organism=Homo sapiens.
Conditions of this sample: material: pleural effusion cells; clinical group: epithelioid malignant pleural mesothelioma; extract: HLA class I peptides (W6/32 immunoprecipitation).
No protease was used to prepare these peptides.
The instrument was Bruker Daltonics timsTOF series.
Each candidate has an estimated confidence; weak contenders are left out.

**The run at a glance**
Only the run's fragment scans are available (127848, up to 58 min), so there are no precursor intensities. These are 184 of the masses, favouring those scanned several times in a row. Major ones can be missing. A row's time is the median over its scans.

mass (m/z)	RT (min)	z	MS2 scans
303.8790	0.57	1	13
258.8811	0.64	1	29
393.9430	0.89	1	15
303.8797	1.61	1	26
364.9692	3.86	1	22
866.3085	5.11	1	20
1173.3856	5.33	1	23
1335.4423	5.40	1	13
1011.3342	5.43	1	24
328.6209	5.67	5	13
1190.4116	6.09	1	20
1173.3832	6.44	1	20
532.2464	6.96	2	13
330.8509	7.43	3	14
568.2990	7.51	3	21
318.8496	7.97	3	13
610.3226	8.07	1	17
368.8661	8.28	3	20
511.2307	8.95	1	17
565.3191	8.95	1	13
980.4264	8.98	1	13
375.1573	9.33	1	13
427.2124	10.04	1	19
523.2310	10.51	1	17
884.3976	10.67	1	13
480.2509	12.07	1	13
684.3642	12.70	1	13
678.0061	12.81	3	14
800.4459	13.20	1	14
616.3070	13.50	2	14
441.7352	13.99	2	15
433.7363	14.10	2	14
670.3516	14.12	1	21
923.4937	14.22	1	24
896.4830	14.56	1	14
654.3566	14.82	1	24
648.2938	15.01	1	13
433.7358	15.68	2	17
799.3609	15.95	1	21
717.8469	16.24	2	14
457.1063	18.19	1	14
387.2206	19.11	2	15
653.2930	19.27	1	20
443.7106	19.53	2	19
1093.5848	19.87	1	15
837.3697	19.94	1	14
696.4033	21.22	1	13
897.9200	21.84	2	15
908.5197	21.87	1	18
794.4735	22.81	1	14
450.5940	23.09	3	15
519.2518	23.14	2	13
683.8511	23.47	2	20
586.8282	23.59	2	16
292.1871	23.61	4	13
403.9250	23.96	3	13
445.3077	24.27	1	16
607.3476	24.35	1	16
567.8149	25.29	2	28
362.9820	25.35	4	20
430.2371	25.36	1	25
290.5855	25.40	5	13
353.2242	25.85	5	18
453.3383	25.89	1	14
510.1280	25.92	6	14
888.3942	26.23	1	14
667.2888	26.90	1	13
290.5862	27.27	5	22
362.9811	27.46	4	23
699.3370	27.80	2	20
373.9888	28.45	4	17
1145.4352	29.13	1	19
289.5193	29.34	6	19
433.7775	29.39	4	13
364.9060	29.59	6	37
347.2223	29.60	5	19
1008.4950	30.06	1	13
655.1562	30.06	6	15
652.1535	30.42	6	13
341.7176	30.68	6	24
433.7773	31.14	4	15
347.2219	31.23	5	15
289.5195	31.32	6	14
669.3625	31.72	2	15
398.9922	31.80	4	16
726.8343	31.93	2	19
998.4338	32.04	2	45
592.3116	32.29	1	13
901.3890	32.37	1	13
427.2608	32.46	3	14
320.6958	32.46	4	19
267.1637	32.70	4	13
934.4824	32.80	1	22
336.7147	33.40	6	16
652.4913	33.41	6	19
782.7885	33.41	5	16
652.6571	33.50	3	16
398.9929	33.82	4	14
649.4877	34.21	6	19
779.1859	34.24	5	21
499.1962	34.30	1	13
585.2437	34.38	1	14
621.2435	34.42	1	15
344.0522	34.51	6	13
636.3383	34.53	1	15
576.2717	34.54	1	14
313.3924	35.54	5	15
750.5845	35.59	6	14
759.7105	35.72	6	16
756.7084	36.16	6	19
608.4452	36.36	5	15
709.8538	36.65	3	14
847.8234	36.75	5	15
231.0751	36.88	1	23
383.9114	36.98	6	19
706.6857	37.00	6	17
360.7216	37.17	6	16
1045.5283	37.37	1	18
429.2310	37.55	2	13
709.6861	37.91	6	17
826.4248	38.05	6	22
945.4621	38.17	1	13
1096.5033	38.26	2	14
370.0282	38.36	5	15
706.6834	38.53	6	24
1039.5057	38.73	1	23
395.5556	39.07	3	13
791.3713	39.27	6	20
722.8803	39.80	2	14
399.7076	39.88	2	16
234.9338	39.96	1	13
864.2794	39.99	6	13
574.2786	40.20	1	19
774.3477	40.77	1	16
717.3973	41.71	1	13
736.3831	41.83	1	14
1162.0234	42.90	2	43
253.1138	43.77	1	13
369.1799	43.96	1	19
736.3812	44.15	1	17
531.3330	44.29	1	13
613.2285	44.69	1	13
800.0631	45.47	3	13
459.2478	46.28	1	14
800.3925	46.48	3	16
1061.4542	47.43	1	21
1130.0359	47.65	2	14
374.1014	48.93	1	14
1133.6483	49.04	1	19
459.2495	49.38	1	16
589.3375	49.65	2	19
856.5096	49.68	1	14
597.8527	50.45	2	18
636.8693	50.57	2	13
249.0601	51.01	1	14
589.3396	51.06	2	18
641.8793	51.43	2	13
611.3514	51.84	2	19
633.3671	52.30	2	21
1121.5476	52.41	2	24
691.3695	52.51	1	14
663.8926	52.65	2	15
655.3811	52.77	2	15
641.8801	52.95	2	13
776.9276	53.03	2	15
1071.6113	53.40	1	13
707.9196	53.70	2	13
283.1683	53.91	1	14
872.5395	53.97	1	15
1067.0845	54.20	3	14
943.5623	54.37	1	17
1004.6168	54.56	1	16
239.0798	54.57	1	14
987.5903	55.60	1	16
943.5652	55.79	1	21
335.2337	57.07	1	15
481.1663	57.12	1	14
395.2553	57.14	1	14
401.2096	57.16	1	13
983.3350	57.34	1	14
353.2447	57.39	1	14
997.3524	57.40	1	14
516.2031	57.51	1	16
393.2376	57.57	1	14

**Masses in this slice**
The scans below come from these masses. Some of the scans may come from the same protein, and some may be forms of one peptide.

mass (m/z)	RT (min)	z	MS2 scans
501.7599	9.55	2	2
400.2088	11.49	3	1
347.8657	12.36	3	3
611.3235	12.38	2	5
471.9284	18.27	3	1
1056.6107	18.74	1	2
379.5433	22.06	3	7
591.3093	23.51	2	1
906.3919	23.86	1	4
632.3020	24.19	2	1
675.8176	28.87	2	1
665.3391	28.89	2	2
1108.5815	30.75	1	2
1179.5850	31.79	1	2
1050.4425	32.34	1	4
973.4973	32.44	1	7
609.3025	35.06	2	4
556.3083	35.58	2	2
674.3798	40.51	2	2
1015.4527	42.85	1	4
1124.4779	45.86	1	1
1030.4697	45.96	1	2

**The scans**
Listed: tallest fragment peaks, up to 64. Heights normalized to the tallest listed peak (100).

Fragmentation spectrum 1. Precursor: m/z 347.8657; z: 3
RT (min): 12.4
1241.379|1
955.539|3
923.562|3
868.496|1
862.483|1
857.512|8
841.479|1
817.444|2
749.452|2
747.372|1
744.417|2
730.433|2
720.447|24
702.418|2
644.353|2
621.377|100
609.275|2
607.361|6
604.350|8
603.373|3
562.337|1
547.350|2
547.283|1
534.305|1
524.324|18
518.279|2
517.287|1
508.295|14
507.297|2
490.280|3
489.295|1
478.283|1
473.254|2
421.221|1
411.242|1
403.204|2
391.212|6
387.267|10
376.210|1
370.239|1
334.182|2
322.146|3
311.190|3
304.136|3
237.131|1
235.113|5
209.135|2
Peak annotations: 387.267 (y3 +RVL); 524.324 (y4 +H); 621.377 (y5 +P); 311.190 (y5^2); 720.447 (y6 +V); 857.512 (y7 +H); 322.146 (b3 +SPH); 421.221 (b4 +V); 518.279 (b5 +P); 370.239 (y3-NH3); 507.297 (y4-NH3); 604.350 (y5-NH3); 304.136 (b3-H2O); 403.204 (b4-H2O); 490.280 (a5); 209.135 (internal HV-CO); 235.113 (internal PH); 237.131 (internal HV); 334.182 (internal PHV); 391.212 (internal PHR)
Sequence: SPHVPHRVL
How sure: 0.99
Could also be: none
From: Integrin beta-4 (ITGB4, P16144)

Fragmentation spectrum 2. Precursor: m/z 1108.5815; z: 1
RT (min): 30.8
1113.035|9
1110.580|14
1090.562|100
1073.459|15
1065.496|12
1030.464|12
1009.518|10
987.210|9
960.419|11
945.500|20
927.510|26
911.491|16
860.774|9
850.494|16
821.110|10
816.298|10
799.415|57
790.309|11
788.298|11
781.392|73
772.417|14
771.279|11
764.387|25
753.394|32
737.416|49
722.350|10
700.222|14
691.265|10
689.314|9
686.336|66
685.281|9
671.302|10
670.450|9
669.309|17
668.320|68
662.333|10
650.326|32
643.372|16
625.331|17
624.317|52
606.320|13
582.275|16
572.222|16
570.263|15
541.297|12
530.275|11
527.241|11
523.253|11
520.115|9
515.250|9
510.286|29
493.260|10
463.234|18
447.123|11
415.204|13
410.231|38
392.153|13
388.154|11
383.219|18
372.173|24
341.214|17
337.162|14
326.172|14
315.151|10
Peak annotations: 510.286 (y4); 624.317 (y5 +N); 737.416 (y6 +L); 850.494 (y7 +I); 372.173 (b3 +EEI); 686.336 (b6 +LNS); 799.415 (b7 +L); 927.510 (b8 +K); 493.260 (y4-NH3); 606.320 (y5-H2O); 582.275 (b5-NH3); 668.320 (b6-H2O); 669.309 (b6-NH3); 781.392 (b7-H2O); 1090.562 (precursor-H2O); 341.214 (internal ILN); 625.331 (y5+i)
Sequence: EEILNSLKY
How sure: 0.90
Could also be: EEILNSIPPP 0.10
More than one peptide fits the precursor and some of the fragments.
From: Glutathione peroxidase 1 (GPX1, P07203) (or a close relative)

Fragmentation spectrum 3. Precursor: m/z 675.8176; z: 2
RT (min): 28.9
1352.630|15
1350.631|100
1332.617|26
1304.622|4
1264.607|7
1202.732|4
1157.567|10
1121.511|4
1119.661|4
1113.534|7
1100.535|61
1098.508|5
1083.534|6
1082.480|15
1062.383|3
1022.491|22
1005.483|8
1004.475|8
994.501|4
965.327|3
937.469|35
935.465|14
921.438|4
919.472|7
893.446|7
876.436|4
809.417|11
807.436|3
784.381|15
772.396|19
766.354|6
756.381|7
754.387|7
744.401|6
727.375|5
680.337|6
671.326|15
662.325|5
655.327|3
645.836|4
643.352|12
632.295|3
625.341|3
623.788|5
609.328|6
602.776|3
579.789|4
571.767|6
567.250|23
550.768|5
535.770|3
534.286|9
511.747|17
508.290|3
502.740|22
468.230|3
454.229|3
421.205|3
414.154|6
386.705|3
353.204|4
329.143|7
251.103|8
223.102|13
Peak annotations: 329.143 (y2 +YF); 567.250 (y4 +HT); 680.337 (y5 +L); 937.469 (y7 +EK); 1100.535 (y8 +Y); 550.768 (y8^2); 632.295 (y9^2 +Y); 251.103 (b2 +SY); 414.154 (b3 +Y); 784.381 (b6 +EKL); 921.438 (b7 +H); 1022.491 (b8 +T); 511.747 (b8^2); 662.325 (y5-H2O); 919.472 (y7-H2O); 623.788 (y9-NH3^2); 766.354 (b6-H2O); 1004.475 (b8-H2O); 502.740 (b8-H2O^2); 223.102 (a2); 756.381 (a6); 893.446 (a7); 994.501 (a8); 1350.631 (precursor); 421.205 (internal YEK); 508.290 (internal EKLH); 534.286 (internal YEKL); 1005.483 (b8-H2O+i)
Sequence: SYYEKLHTYF
How sure: 0.99
Could also be: none
From: Integrin beta-4 (ITGB4, P16144)

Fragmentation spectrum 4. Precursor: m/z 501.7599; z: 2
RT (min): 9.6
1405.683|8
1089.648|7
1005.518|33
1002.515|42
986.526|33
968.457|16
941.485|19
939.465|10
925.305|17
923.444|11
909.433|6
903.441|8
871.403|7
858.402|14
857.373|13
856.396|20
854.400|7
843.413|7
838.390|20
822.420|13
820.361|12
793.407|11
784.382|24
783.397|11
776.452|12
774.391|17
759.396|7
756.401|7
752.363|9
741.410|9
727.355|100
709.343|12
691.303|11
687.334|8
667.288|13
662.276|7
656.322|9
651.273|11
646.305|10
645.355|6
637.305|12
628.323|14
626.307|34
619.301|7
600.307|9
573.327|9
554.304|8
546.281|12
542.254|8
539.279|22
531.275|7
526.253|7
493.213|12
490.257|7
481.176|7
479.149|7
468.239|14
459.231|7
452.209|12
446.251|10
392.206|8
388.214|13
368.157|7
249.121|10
Peak annotations: nothing assigned
Sequence: unknown

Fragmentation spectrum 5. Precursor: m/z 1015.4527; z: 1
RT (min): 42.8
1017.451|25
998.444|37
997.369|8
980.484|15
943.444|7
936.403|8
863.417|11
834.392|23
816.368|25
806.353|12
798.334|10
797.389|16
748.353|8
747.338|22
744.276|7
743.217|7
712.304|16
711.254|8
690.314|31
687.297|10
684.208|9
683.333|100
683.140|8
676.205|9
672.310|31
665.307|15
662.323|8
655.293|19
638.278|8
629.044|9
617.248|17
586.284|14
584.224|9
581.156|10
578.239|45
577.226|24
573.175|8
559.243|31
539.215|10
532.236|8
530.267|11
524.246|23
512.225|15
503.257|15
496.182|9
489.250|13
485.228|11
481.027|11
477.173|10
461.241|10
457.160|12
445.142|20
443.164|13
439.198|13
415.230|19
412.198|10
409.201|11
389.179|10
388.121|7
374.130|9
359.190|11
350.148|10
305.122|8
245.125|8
Peak annotations: 439.198 (y4); 586.284 (y5 +F); 683.333 (y6 +P); 797.389 (y7 +N); 577.226 (b5); 690.314 (b6 +L); 747.338 (b7 +G); 834.392 (b8 +S); 665.307 (y6-H2O); 559.243 (b5-H2O); 672.310 (b6-H2O); 816.368 (b8-H2O); 305.122 (a3); 662.323 (a6); 998.444 (precursor-NH3); 415.230 (internal PFLG); 748.353 (b7+i)
Sequence: MSNPFLGSY
How sure: 0.99
Could also be: none
From: Putative pre-mRNA-splicing factor ATP-dependent RNA helicase DHX32 (DHX32, Q7L7V1)

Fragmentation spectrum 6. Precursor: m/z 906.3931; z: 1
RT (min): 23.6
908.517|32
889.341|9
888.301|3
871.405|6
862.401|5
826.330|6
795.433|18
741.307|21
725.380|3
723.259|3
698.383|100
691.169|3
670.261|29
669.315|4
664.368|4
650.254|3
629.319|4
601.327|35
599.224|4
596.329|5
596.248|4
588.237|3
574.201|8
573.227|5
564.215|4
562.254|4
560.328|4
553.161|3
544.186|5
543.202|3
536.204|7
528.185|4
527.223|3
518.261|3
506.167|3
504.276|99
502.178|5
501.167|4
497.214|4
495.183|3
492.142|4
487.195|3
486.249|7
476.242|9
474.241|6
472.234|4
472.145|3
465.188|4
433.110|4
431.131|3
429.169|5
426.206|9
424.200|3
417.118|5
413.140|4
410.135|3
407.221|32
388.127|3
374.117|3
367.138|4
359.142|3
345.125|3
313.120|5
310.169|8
Peak annotations: 476.242 (y5); 431.131 (b4); 528.185 (b5 +P); 599.224 (b6 +A); 670.261 (b7 +A); 741.307 (b8 +A); 889.341 (precursor-NH3)
Sequence: GEEDPAAAF
How sure: 0.90
Could also be: none
From: Clathrin light chain A (CLTA, P09496)

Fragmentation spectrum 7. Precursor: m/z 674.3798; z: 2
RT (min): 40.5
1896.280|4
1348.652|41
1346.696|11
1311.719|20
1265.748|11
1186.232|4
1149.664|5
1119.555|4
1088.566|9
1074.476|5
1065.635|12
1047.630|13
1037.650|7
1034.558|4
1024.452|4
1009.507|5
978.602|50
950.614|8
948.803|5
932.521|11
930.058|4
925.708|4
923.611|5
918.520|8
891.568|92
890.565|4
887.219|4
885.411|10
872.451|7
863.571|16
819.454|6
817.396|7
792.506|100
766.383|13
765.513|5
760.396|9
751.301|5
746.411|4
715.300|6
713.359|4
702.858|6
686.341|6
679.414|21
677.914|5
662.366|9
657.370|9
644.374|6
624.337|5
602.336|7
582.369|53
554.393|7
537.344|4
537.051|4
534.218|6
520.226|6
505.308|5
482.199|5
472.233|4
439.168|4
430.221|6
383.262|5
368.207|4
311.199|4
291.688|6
Peak annotations: 766.383 (y7); 582.369 (b5); 679.414 (b6 +P); 792.506 (b7 +L); 891.568 (b8 +V); 978.602 (b9 +S); 1065.635 (b10 +S); 1047.630 (b10-H2O); 1149.664 (b11-NH3); 863.571 (a8); 950.614 (a9); 1037.650 (a10)
Sequence: RVVNLPLVSSTY
How sure: 0.99
Could also be: none
From: Perilipin-2 (PLIN2, Q99541)

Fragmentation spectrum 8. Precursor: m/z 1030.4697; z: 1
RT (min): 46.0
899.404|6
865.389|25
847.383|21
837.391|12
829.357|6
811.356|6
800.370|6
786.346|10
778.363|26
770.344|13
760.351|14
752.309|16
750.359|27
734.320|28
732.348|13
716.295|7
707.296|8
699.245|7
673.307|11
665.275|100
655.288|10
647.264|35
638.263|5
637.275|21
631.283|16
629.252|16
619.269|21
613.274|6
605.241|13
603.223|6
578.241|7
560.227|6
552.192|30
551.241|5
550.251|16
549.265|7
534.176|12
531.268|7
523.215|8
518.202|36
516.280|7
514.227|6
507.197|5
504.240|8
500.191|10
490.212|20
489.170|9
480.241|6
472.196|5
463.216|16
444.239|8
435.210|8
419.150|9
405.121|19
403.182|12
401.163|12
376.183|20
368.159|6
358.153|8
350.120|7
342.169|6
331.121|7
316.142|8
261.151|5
Peak annotations: 655.288 (y6); 261.151 (b2 +IF); 376.183 (b3 +D); 463.216 (b4 +S); 550.251 (b5 +S); 665.275 (b6 +D); 778.363 (b7 +L); 865.389 (b8 +S); 637.275 (y6-H2O); 752.309 (y7-H2O); 647.264 (b6-H2O); 760.351 (b7-H2O); 847.383 (b8-H2O); 750.359 (a7); 837.391 (a8); 403.182 (internal SSDL); 405.121 (internal DSSD)
Sequence: IFDSSDLSF
How sure: 0.99
Could also be: none
From: Protein TFG (TFG, Q92734)

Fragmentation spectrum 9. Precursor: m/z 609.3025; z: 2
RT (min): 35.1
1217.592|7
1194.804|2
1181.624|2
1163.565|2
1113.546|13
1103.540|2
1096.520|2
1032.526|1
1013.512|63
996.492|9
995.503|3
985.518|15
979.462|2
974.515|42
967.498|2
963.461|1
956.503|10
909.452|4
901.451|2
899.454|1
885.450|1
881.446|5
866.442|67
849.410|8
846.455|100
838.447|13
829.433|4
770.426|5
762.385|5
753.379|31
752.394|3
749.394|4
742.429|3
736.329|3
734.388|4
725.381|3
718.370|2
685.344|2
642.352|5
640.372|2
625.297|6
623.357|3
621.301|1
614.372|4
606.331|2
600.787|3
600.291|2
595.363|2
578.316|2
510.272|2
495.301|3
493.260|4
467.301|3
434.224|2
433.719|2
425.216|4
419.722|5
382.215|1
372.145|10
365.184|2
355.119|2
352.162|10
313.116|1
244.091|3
Peak annotations: 352.162 (y2 +FW); 749.394 (y5 +RQL); 846.455 (y6 +P); 974.515 (y7 +Q); 1103.540 (y8 +E); 244.091 (b2 +NE); 372.145 (b3 +Q); 625.297 (b5 +PR); 866.442 (b7 +QL); 433.719 (b7^2); 1013.512 (b8 +F); 829.433 (y6-NH3); 355.119 (b3-NH3); 736.329 (b6-NH3); 849.410 (b7-NH3); 425.216 (b7-NH3^2); 995.503 (b8-H2O); 996.492 (b8-NH3); 838.447 (a7); 985.518 (a8); 600.291 (precursor-H2O^2); 600.787 (precursor-NH3^2); 1217.592 (precursor); 382.215 (internal QPR); 495.301 (internal PRQL); 510.272 (internal QPRQ)
Sequence: NEQPRQLFW
How sure: 0.99
Could also be: none
From: Methyl-CpG-binding domain protein 2 (MBD2, Q9UBB5)

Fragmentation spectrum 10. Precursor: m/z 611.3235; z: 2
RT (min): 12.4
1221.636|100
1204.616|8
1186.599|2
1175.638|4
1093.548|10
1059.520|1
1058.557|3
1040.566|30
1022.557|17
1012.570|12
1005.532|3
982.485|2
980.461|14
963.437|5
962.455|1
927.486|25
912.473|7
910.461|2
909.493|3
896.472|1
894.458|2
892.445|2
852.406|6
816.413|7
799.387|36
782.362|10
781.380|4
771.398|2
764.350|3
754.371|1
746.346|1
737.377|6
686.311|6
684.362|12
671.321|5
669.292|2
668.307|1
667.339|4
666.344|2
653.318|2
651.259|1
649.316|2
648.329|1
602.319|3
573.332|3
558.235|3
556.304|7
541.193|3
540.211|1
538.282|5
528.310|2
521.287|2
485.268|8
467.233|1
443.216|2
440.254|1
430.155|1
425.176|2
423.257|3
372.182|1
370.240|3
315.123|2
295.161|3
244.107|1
Peak annotations: 295.161 (y2 +LY); 423.257 (y3 +K); 538.282 (y4 +D); 666.344 (y5 +Q); 737.377 (y6 +A); 852.406 (y7 +D); 980.461 (y8 +Q); 1093.548 (y9 +I); 370.240 (b3 +KIQ); 485.268 (b4 +D); 556.304 (b5 +A); 684.362 (b6 +Q); 799.387 (b7 +D); 927.486 (b8 +K); 1040.566 (b9 +L); 648.329 (y5-H2O); 649.316 (y5-NH3); 962.455 (y8-H2O); 963.437 (y8-NH3); 667.339 (b6-NH3); 781.380 (b7-H2O); 782.362 (b7-NH3); 910.461 (b8-NH3); 1022.557 (b9-H2O); 528.310 (a5); 771.398 (a7); 1012.570 (a9); 602.319 (precursor-H2O^2); 1221.636 (precursor); 315.123 (internal QDA); 372.182 (internal QDK); 430.155 (internal DAQD); 443.216 (internal AQDK)
Sequence: KIQDAQDKLY
How sure: 0.99
Could also be: none
From: Perilipin-2 (PLIN2, Q99541)

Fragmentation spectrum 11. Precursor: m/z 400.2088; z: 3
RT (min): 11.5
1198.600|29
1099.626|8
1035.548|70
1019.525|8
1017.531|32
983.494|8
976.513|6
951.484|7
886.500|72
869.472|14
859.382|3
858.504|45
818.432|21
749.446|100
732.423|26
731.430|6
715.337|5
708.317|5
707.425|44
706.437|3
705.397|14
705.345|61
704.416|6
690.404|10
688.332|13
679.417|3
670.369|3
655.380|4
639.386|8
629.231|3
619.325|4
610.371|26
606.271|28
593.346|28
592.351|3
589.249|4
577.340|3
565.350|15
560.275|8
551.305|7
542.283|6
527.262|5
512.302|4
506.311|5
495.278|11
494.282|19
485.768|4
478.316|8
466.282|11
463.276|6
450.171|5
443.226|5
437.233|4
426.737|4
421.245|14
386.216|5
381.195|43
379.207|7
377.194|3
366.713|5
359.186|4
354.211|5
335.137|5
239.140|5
Peak annotations: 450.171 (y3 +HMY); 606.271 (y4 +R); 705.345 (y5 +V); 818.432 (y6 +L); 381.195 (b3 +RSH); 494.282 (b4 +L); 593.346 (b5 +V); 749.446 (b6 +R); 886.500 (b7 +H); 1017.531 (b8 +M); 589.249 (y4-NH3); 688.332 (y5-NH3); 731.430 (b6-H2O); 732.423 (b6-NH3); 366.713 (b6-NH3^2); 869.472 (b7-NH3); 466.282 (a4); 565.350 (a5); 858.504 (a7); 1198.600 (precursor); 506.311 (internal HLVR); 495.278 (b4+i)
Sequence: RSHLVRHMY
How sure: 0.99
Could also be: none
From: Zinc finger protein 319 (ZNF319, Q9P2F9)

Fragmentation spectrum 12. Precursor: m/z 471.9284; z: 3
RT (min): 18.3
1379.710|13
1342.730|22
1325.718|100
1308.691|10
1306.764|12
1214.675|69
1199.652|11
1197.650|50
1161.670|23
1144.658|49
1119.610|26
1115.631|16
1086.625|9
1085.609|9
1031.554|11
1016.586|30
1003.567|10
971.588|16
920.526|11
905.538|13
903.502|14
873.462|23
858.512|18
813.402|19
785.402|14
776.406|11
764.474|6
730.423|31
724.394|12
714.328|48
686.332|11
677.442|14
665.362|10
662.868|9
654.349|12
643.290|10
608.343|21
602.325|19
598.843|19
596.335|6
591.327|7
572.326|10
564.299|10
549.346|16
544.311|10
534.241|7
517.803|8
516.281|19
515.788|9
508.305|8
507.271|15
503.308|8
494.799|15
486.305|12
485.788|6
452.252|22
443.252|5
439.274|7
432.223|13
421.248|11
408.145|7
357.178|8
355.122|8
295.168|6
Peak annotations: 295.168 (y2 +LY); 432.223 (y3 +H); 602.325 (y5 +GL); 730.423 (y6 +K); 858.512 (y7 +K); 971.588 (y8 +L); 486.305 (y8^2); 1086.625 (y9 +D); 1214.675 (y10 +Q); 1342.730 (y11 +Q); 1119.610 (b10); 421.248 (y7-NH3^2); 1197.650 (y10-NH3); 598.843 (y10-H2O^2); 1325.718 (y11-NH3); 662.868 (y11-H2O^2); 608.343 (b11-NH3^2); 357.178 (internal QDL)
Sequence: AQQDLKKGLHLY
How sure: 0.99
Could also be: none
From: Tetraspanin-4 (TSPAN4, O14817)
Looks chimeric with: APSRNGMVL, charge 2, m/z 472.75; its peaks: 714.328 (b7); 776.406 (y7); 813.402 (b8); 873.462 (y8)

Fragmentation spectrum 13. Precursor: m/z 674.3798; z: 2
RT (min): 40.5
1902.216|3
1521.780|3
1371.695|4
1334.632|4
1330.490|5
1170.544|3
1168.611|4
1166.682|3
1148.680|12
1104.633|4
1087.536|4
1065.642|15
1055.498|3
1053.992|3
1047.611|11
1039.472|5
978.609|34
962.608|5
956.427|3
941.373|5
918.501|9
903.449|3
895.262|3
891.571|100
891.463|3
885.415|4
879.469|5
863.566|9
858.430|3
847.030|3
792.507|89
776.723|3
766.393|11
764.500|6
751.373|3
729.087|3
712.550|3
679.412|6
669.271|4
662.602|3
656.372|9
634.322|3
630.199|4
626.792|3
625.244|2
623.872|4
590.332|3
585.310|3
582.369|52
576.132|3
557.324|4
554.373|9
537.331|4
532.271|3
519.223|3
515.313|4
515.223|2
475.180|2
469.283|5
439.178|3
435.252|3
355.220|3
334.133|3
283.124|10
Same precursor as scan 7 and at about the same time. Shared peaks include that scan's b5, b6, b7, b8, b9, b10 and y7.
Peak annotations: 283.124 (y2 +TY); 766.393 (y7); 879.469 (y8 +L); 469.283 (b4); 582.369 (b5 +L); 679.412 (b6 +P); 792.507 (b7 +L); 891.571 (b8 +V); 978.609 (b9 +S); 1065.642 (b10 +S); 1166.682 (b11 +T); 439.178 (y4-H2O); 1047.611 (b10-H2O); 1148.680 (b11-H2O); 554.373 (a5); 764.500 (a7); 863.566 (a8)
Sequence: RVVNLPLVSSTY
How sure: 0.99
Could also be: none
From: Perilipin-2 (PLIN2, Q99541)

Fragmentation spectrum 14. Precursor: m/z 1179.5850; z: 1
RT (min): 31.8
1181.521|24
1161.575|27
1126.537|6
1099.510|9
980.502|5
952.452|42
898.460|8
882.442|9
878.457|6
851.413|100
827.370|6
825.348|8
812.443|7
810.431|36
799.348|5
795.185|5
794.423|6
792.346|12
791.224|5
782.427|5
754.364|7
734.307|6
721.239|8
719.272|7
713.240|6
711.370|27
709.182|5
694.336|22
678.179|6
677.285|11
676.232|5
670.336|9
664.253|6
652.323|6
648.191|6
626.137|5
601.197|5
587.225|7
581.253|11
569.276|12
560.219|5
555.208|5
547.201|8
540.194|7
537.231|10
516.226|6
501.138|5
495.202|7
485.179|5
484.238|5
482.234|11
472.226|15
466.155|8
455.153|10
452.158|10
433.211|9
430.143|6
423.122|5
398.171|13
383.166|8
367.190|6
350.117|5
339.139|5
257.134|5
Peak annotations: 754.364 (y7); 851.413 (y8 +P); 952.452 (y9 +T); 711.370 (b7); 810.431 (b8 +V); 581.253 (b6-NH3); 694.336 (b7-NH3); 980.502 (b10-H2O); 1161.575 (precursor-H2O)
Sequence: QVTPGDIVSTY
How sure: 0.85
Could also be: none
From: Bromodomain-containing protein 7 (BRD7, Q9NPI1)

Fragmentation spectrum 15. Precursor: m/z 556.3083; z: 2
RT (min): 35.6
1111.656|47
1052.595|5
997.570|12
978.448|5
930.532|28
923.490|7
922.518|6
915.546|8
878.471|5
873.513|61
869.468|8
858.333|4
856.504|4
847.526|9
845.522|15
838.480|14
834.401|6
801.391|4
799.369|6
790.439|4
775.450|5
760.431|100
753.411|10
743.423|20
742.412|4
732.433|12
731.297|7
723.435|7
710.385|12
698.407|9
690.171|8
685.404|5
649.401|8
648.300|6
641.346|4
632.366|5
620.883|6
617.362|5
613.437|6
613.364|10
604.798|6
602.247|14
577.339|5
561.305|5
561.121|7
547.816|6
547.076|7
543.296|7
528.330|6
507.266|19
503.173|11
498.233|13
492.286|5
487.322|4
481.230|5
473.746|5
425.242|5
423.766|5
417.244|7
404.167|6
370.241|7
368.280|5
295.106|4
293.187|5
Peak annotations: 370.241 (b3 +KQI); 613.364 (b6 +SVG); 760.431 (b7 +F); 873.513 (b8 +I); 930.532 (b9 +G); 742.412 (b7-H2O); 732.433 (a7); 845.522 (a8); 417.244 (internal VGFI)
Sequence: KQISVGFIGY
How sure: 0.80
Could also be: none
From: Nucleolar GTP-binding protein 2 (GNL2, Q13823), if the peptide is right

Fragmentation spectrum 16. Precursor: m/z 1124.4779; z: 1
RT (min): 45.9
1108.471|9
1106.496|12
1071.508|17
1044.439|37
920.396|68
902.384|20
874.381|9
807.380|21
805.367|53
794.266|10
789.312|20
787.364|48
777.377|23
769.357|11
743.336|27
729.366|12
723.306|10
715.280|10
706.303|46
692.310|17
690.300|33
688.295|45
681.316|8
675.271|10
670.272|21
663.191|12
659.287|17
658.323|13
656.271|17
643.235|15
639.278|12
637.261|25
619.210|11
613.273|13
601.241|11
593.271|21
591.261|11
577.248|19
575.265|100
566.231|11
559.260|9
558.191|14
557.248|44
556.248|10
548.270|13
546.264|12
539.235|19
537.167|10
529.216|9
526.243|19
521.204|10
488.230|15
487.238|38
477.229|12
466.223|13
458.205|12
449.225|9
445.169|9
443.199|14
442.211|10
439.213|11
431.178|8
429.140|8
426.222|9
Peak annotations: 637.261 (y5); 807.380 (y7 +GL); 488.230 (b5); 575.265 (b6 +S); 706.303 (b7 +M); 805.367 (b8 +V); 920.396 (b9 +D); 557.248 (b6-H2O); 688.295 (b7-H2O); 787.364 (b8-H2O); 902.384 (b9-H2O); 777.377 (a8)
Sequence: TESGLSMVDW
How sure: 0.99
Could also be: none
From: Heme A synthase COX15 (COX15, Q7KZN9)

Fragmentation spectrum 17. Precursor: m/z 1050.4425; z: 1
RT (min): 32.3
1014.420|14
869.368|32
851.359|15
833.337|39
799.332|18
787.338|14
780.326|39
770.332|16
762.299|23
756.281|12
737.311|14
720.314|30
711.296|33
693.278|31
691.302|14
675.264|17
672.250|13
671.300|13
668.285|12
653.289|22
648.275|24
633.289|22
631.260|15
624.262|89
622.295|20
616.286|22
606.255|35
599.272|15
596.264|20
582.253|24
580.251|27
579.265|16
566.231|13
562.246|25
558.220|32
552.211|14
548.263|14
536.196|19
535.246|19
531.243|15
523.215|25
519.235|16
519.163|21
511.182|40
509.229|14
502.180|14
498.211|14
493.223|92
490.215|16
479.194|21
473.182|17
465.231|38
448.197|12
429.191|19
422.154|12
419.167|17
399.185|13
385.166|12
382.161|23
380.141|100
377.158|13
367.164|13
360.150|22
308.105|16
Peak annotations: 558.220 (y5); 671.300 (y6 +L); 380.141 (b3 +TYD); 493.223 (b4 +L); 624.262 (b5 +M); 711.296 (b6 +S); 869.368 (b8 +SA); 653.289 (y6-H2O); 606.255 (b5-H2O); 693.278 (b6-H2O); 780.326 (b7-H2O); 851.359 (b8-H2O); 465.231 (a4); 596.264 (a5); 360.150 (internal DLM); 523.215 (internal YDLM)
Sequence: TYDLMSSAY
How sure: 0.99
Could also be: none
From: Perilipin-2 (PLIN2, Q99541)

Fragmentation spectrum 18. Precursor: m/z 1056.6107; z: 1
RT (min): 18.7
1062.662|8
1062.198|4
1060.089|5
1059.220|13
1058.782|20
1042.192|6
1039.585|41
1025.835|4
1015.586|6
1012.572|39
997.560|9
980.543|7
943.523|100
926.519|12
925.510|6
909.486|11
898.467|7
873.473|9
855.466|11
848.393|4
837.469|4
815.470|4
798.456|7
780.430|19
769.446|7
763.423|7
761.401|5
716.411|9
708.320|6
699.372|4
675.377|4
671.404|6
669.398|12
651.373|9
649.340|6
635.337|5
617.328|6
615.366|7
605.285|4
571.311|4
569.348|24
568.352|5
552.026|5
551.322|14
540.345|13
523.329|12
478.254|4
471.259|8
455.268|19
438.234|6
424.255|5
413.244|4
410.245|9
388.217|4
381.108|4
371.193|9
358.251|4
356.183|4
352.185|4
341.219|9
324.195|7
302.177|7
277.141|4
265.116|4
Peak annotations: 388.217 (y3 +QQL); 943.523 (y8); 455.268 (b4); 568.352 (b5 +L); 669.398 (b6 +T); 925.510 (b8 +QQ); 471.259 (y4-H2O); 855.466 (y7-NH3); 551.322 (b5-NH3); 780.430 (b7-NH3); 1039.585 (precursor-NH3)
Sequence: IARNLTQQL
How sure: 0.99
Could also be: none
From: Perilipin-2 (PLIN2, Q99541)

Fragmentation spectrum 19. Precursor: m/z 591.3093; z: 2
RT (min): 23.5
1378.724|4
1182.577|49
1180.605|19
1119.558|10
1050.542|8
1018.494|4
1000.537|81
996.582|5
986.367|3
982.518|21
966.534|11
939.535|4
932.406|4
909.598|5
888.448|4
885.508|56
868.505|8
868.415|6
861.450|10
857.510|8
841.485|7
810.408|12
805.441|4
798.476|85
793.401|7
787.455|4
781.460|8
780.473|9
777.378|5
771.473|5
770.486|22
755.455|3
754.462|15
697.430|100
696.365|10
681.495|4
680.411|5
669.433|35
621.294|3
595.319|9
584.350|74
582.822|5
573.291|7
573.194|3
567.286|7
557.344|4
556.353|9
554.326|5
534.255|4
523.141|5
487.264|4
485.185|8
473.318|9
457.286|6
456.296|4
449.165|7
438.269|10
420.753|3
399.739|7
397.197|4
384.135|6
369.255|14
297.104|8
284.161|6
Peak annotations: 297.104 (y2 +DY); 384.135 (y3 +S); 485.185 (y4 +T); 369.255 (b3 +RVL); 456.296 (b4 +S); 584.350 (b5 +Q); 697.430 (b6 +L); 798.476 (b7 +T); 399.739 (b7^2); 885.508 (b8 +S); 1000.537 (b9 +D); 438.269 (b4-H2O); 284.161 (b5-NH3^2); 680.411 (b6-NH3); 780.473 (b7-H2O); 781.460 (b7-NH3); 868.505 (b8-NH3); 982.518 (b9-H2O); 556.353 (a5); 669.433 (a6); 770.486 (a7); 857.510 (a8)
Sequence: RVLSQLTSDY
How sure: 0.99
Could also be: none
From: Integrin beta-4 (ITGB4, P16144)

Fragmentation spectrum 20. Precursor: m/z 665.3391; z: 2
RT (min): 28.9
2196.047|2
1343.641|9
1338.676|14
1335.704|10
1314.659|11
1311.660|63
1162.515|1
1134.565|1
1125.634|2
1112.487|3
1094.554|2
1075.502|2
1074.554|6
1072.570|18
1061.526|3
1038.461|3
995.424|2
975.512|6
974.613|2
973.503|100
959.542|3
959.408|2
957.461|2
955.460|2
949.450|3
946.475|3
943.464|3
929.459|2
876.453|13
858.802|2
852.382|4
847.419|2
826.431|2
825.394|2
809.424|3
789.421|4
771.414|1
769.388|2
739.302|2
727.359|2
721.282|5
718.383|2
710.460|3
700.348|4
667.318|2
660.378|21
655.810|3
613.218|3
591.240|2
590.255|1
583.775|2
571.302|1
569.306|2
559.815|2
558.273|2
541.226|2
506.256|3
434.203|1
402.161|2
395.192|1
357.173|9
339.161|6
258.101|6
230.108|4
Peak annotations: 660.378 (y6); 789.421 (y7 +E); 876.453 (y8 +S); 973.503 (y9 +P); 1072.570 (y10 +V); 357.173 (b3 +QEV); 771.414 (y7-H2O); 339.161 (b3-H2O); 230.108 (a2)
Sequence: QEVPSEPGRLAF
How sure: 0.90
Could also be: none
From: Integrin beta-4 (ITGB4, P16144)

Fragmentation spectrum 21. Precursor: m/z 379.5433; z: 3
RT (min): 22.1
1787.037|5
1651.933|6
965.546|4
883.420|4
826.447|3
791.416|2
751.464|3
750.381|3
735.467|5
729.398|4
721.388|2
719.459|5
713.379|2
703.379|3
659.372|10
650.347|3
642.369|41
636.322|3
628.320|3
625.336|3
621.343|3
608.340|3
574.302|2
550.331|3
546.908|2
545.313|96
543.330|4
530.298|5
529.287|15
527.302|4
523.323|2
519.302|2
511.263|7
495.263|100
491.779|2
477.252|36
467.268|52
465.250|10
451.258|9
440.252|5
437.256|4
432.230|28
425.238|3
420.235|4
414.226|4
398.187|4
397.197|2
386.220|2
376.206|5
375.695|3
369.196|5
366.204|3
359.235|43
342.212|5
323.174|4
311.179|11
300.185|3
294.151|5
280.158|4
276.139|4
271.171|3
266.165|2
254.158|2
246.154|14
Peak annotations: 359.235 (y3 +ARL); 545.313 (y4 +W); 642.369 (y5 +P); 729.398 (y6 +S); 826.447 (y7 +P); 491.779 (y8^2 +R); 311.179 (b3 +GPR); 495.263 (b5 +PS); 271.171 (y2-NH3); 342.212 (y3-NH3); 527.302 (y4-H2O); 625.336 (y5-NH3); 294.151 (b3-NH3); 477.252 (b5-H2O); 574.302 (b6-H2O); 467.268 (a5); 254.158 (internal PR); 414.226 (internal WAR)
Sequence: GPRPSPWARL
How sure: 0.99
Could also be: none
From: Integrin beta-4 (ITGB4, P16144)

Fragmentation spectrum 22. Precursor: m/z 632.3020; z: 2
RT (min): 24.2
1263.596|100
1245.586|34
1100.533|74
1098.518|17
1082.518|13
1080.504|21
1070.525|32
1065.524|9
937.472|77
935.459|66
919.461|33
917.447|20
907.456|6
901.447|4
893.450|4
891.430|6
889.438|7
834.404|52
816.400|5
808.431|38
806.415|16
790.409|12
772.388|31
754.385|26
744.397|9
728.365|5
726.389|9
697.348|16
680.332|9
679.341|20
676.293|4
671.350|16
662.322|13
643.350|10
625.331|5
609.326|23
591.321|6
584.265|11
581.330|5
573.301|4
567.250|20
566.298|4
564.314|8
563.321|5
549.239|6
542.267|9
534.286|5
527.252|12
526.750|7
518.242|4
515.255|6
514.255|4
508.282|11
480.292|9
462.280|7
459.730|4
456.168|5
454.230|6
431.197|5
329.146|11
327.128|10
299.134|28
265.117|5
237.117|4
Compared with scan 3, the neutral mass is about 87.03 Da lighter. Shared peaks include scan 3's y2, y4, y5, y7 and y8. Shifted by that mass: scan 3's b3 to 327.128 (b2 here), b6 to 697.348 (b5 here), b7 to 834.404 (b6 here), b8 to 935.459 (b7 here).
Peak annotations: 329.146 (y2 +YF); 567.250 (y4 +HT); 680.332 (y5 +L); 808.431 (y6 +K); 937.472 (y7 +E); 1100.533 (y8 +Y); 327.128 (b2 +YY); 456.168 (b3 +E); 584.265 (b4 +K); 697.348 (b5 +L); 834.404 (b6 +H); 935.459 (b7 +T); 1098.518 (b8 +Y); 549.239 (y4-H2O); 662.322 (y5-H2O); 790.409 (y6-H2O); 919.461 (y7-H2O); 1082.518 (y8-H2O); 542.267 (y8-NH3^2); 679.341 (b5-H2O); 816.400 (b6-H2O); 917.447 (b7-H2O); 1080.504 (b8-H2O); 299.134 (a2); 806.415 (a6); 907.456 (a7); 1070.525 (a8); 1263.596 (precursor); 237.117 (internal TY-CO); 265.117 (internal TY); 480.292 (internal KLHT); 508.282 (internal EKLH); 515.255 (internal LHTY); 534.286 (internal YEKL)
Sequence: YYEKLHTYF
How sure: 0.99
Could also be: none
From: Integrin beta-4 (ITGB4, P16144)

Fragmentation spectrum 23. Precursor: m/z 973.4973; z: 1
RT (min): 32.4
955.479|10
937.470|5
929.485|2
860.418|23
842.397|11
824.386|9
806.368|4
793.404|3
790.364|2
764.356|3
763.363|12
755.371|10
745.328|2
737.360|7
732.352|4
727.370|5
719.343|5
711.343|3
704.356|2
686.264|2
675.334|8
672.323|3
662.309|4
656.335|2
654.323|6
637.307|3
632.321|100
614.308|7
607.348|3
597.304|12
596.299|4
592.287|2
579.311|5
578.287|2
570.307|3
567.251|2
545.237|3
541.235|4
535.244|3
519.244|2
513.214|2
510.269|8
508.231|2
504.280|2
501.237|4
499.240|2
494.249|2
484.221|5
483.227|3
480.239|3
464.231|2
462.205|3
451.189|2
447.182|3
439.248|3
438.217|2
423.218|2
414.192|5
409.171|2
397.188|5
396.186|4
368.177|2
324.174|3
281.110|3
Peak annotations: 464.231 (y5); 632.321 (y7 +PA); 763.363 (y8 +M); 860.418 (y9 +P); 510.269 (b5); 597.304 (b6 +S); 654.323 (b7 +G); 755.371 (b8 +T); 842.397 (b9 +S); 614.308 (y7-H2O); 737.360 (b8-H2O); 824.386 (b9-H2O); 727.370 (a8); 955.479 (precursor-H2O); 397.188 (internal PMPA); 414.192 (internal PASGT); 484.221 (internal PMPAS); 541.235 (internal PMPASG); 764.356 (y8+i)
Sequence: LPMPASGTSL
How sure: 0.99
Could also be: none
From: Growth factor receptor-bound protein 7 (GRB7, Q14451)
Looks chimeric with: LEGPPLDAY, charge 1, m/z 974.48; its peaks: 578.287 (y5); 607.348 (b6); 675.334 (y6); 732.352 (y7); 793.404 (b8)

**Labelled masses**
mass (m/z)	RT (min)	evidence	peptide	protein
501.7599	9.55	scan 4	unknown	-
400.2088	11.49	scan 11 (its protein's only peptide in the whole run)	RSHLVRHMY	ZNF319 (rests on one peptide)
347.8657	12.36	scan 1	SPHVPHRVL	ITGB4
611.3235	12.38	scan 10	KIQDAQDKLY	PLIN2
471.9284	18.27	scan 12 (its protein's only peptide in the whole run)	AQQDLKKGLHLY	TSPAN4 (rests on one peptide)
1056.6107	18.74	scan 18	IARNLTQQL	PLIN2
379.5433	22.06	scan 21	GPRPSPWARL	ITGB4
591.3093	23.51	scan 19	RVLSQLTSDY	ITGB4
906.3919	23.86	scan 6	GEEDPAAAF	CLTA
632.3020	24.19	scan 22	YYEKLHTYF	ITGB4
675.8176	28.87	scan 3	SYYEKLHTYF	ITGB4
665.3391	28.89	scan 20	QEVPSEPGRLAF	ITGB4
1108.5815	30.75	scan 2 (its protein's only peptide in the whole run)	EEILNSLKY	GPX1 (or a close relative) (rests on one peptide)
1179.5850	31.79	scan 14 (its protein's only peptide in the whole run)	QVTPGDIVSTY	BRD7 (rests on one peptide)
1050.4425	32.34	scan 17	TYDLMSSAY	PLIN2
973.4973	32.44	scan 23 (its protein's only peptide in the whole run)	LPMPASGTSL	GRB7 (rests on one peptide)
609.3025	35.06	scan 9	NEQPRQLFW	MBD2
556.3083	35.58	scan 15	KQISVGFIGY (uncertain)	GNL2, if the peptide is right
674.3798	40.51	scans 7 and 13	RVVNLPLVSSTY	PLIN2
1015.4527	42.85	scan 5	MSNPFLGSY	DHX32
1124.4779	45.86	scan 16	TESGLSMVDW	COX15
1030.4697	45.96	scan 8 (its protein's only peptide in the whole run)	IFDSSDLSF	TFG (rests on one peptide)

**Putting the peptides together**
- Scans 1, 3, 19, 20, 21 and 22: 6 peptides of Integrin beta-4 (ITGB4, P16144). These scans cover residues 3-12, 158-167, 331-340, 1217-1228 and 1474-1482 of its 1822 residues.
- Scans 7, 10, 13, 17 and 18: 4 peptides of Perilipin-2 (PLIN2, Q99541). These scans cover residues 15-33, 273-282 and 313-321 of its 437 residues.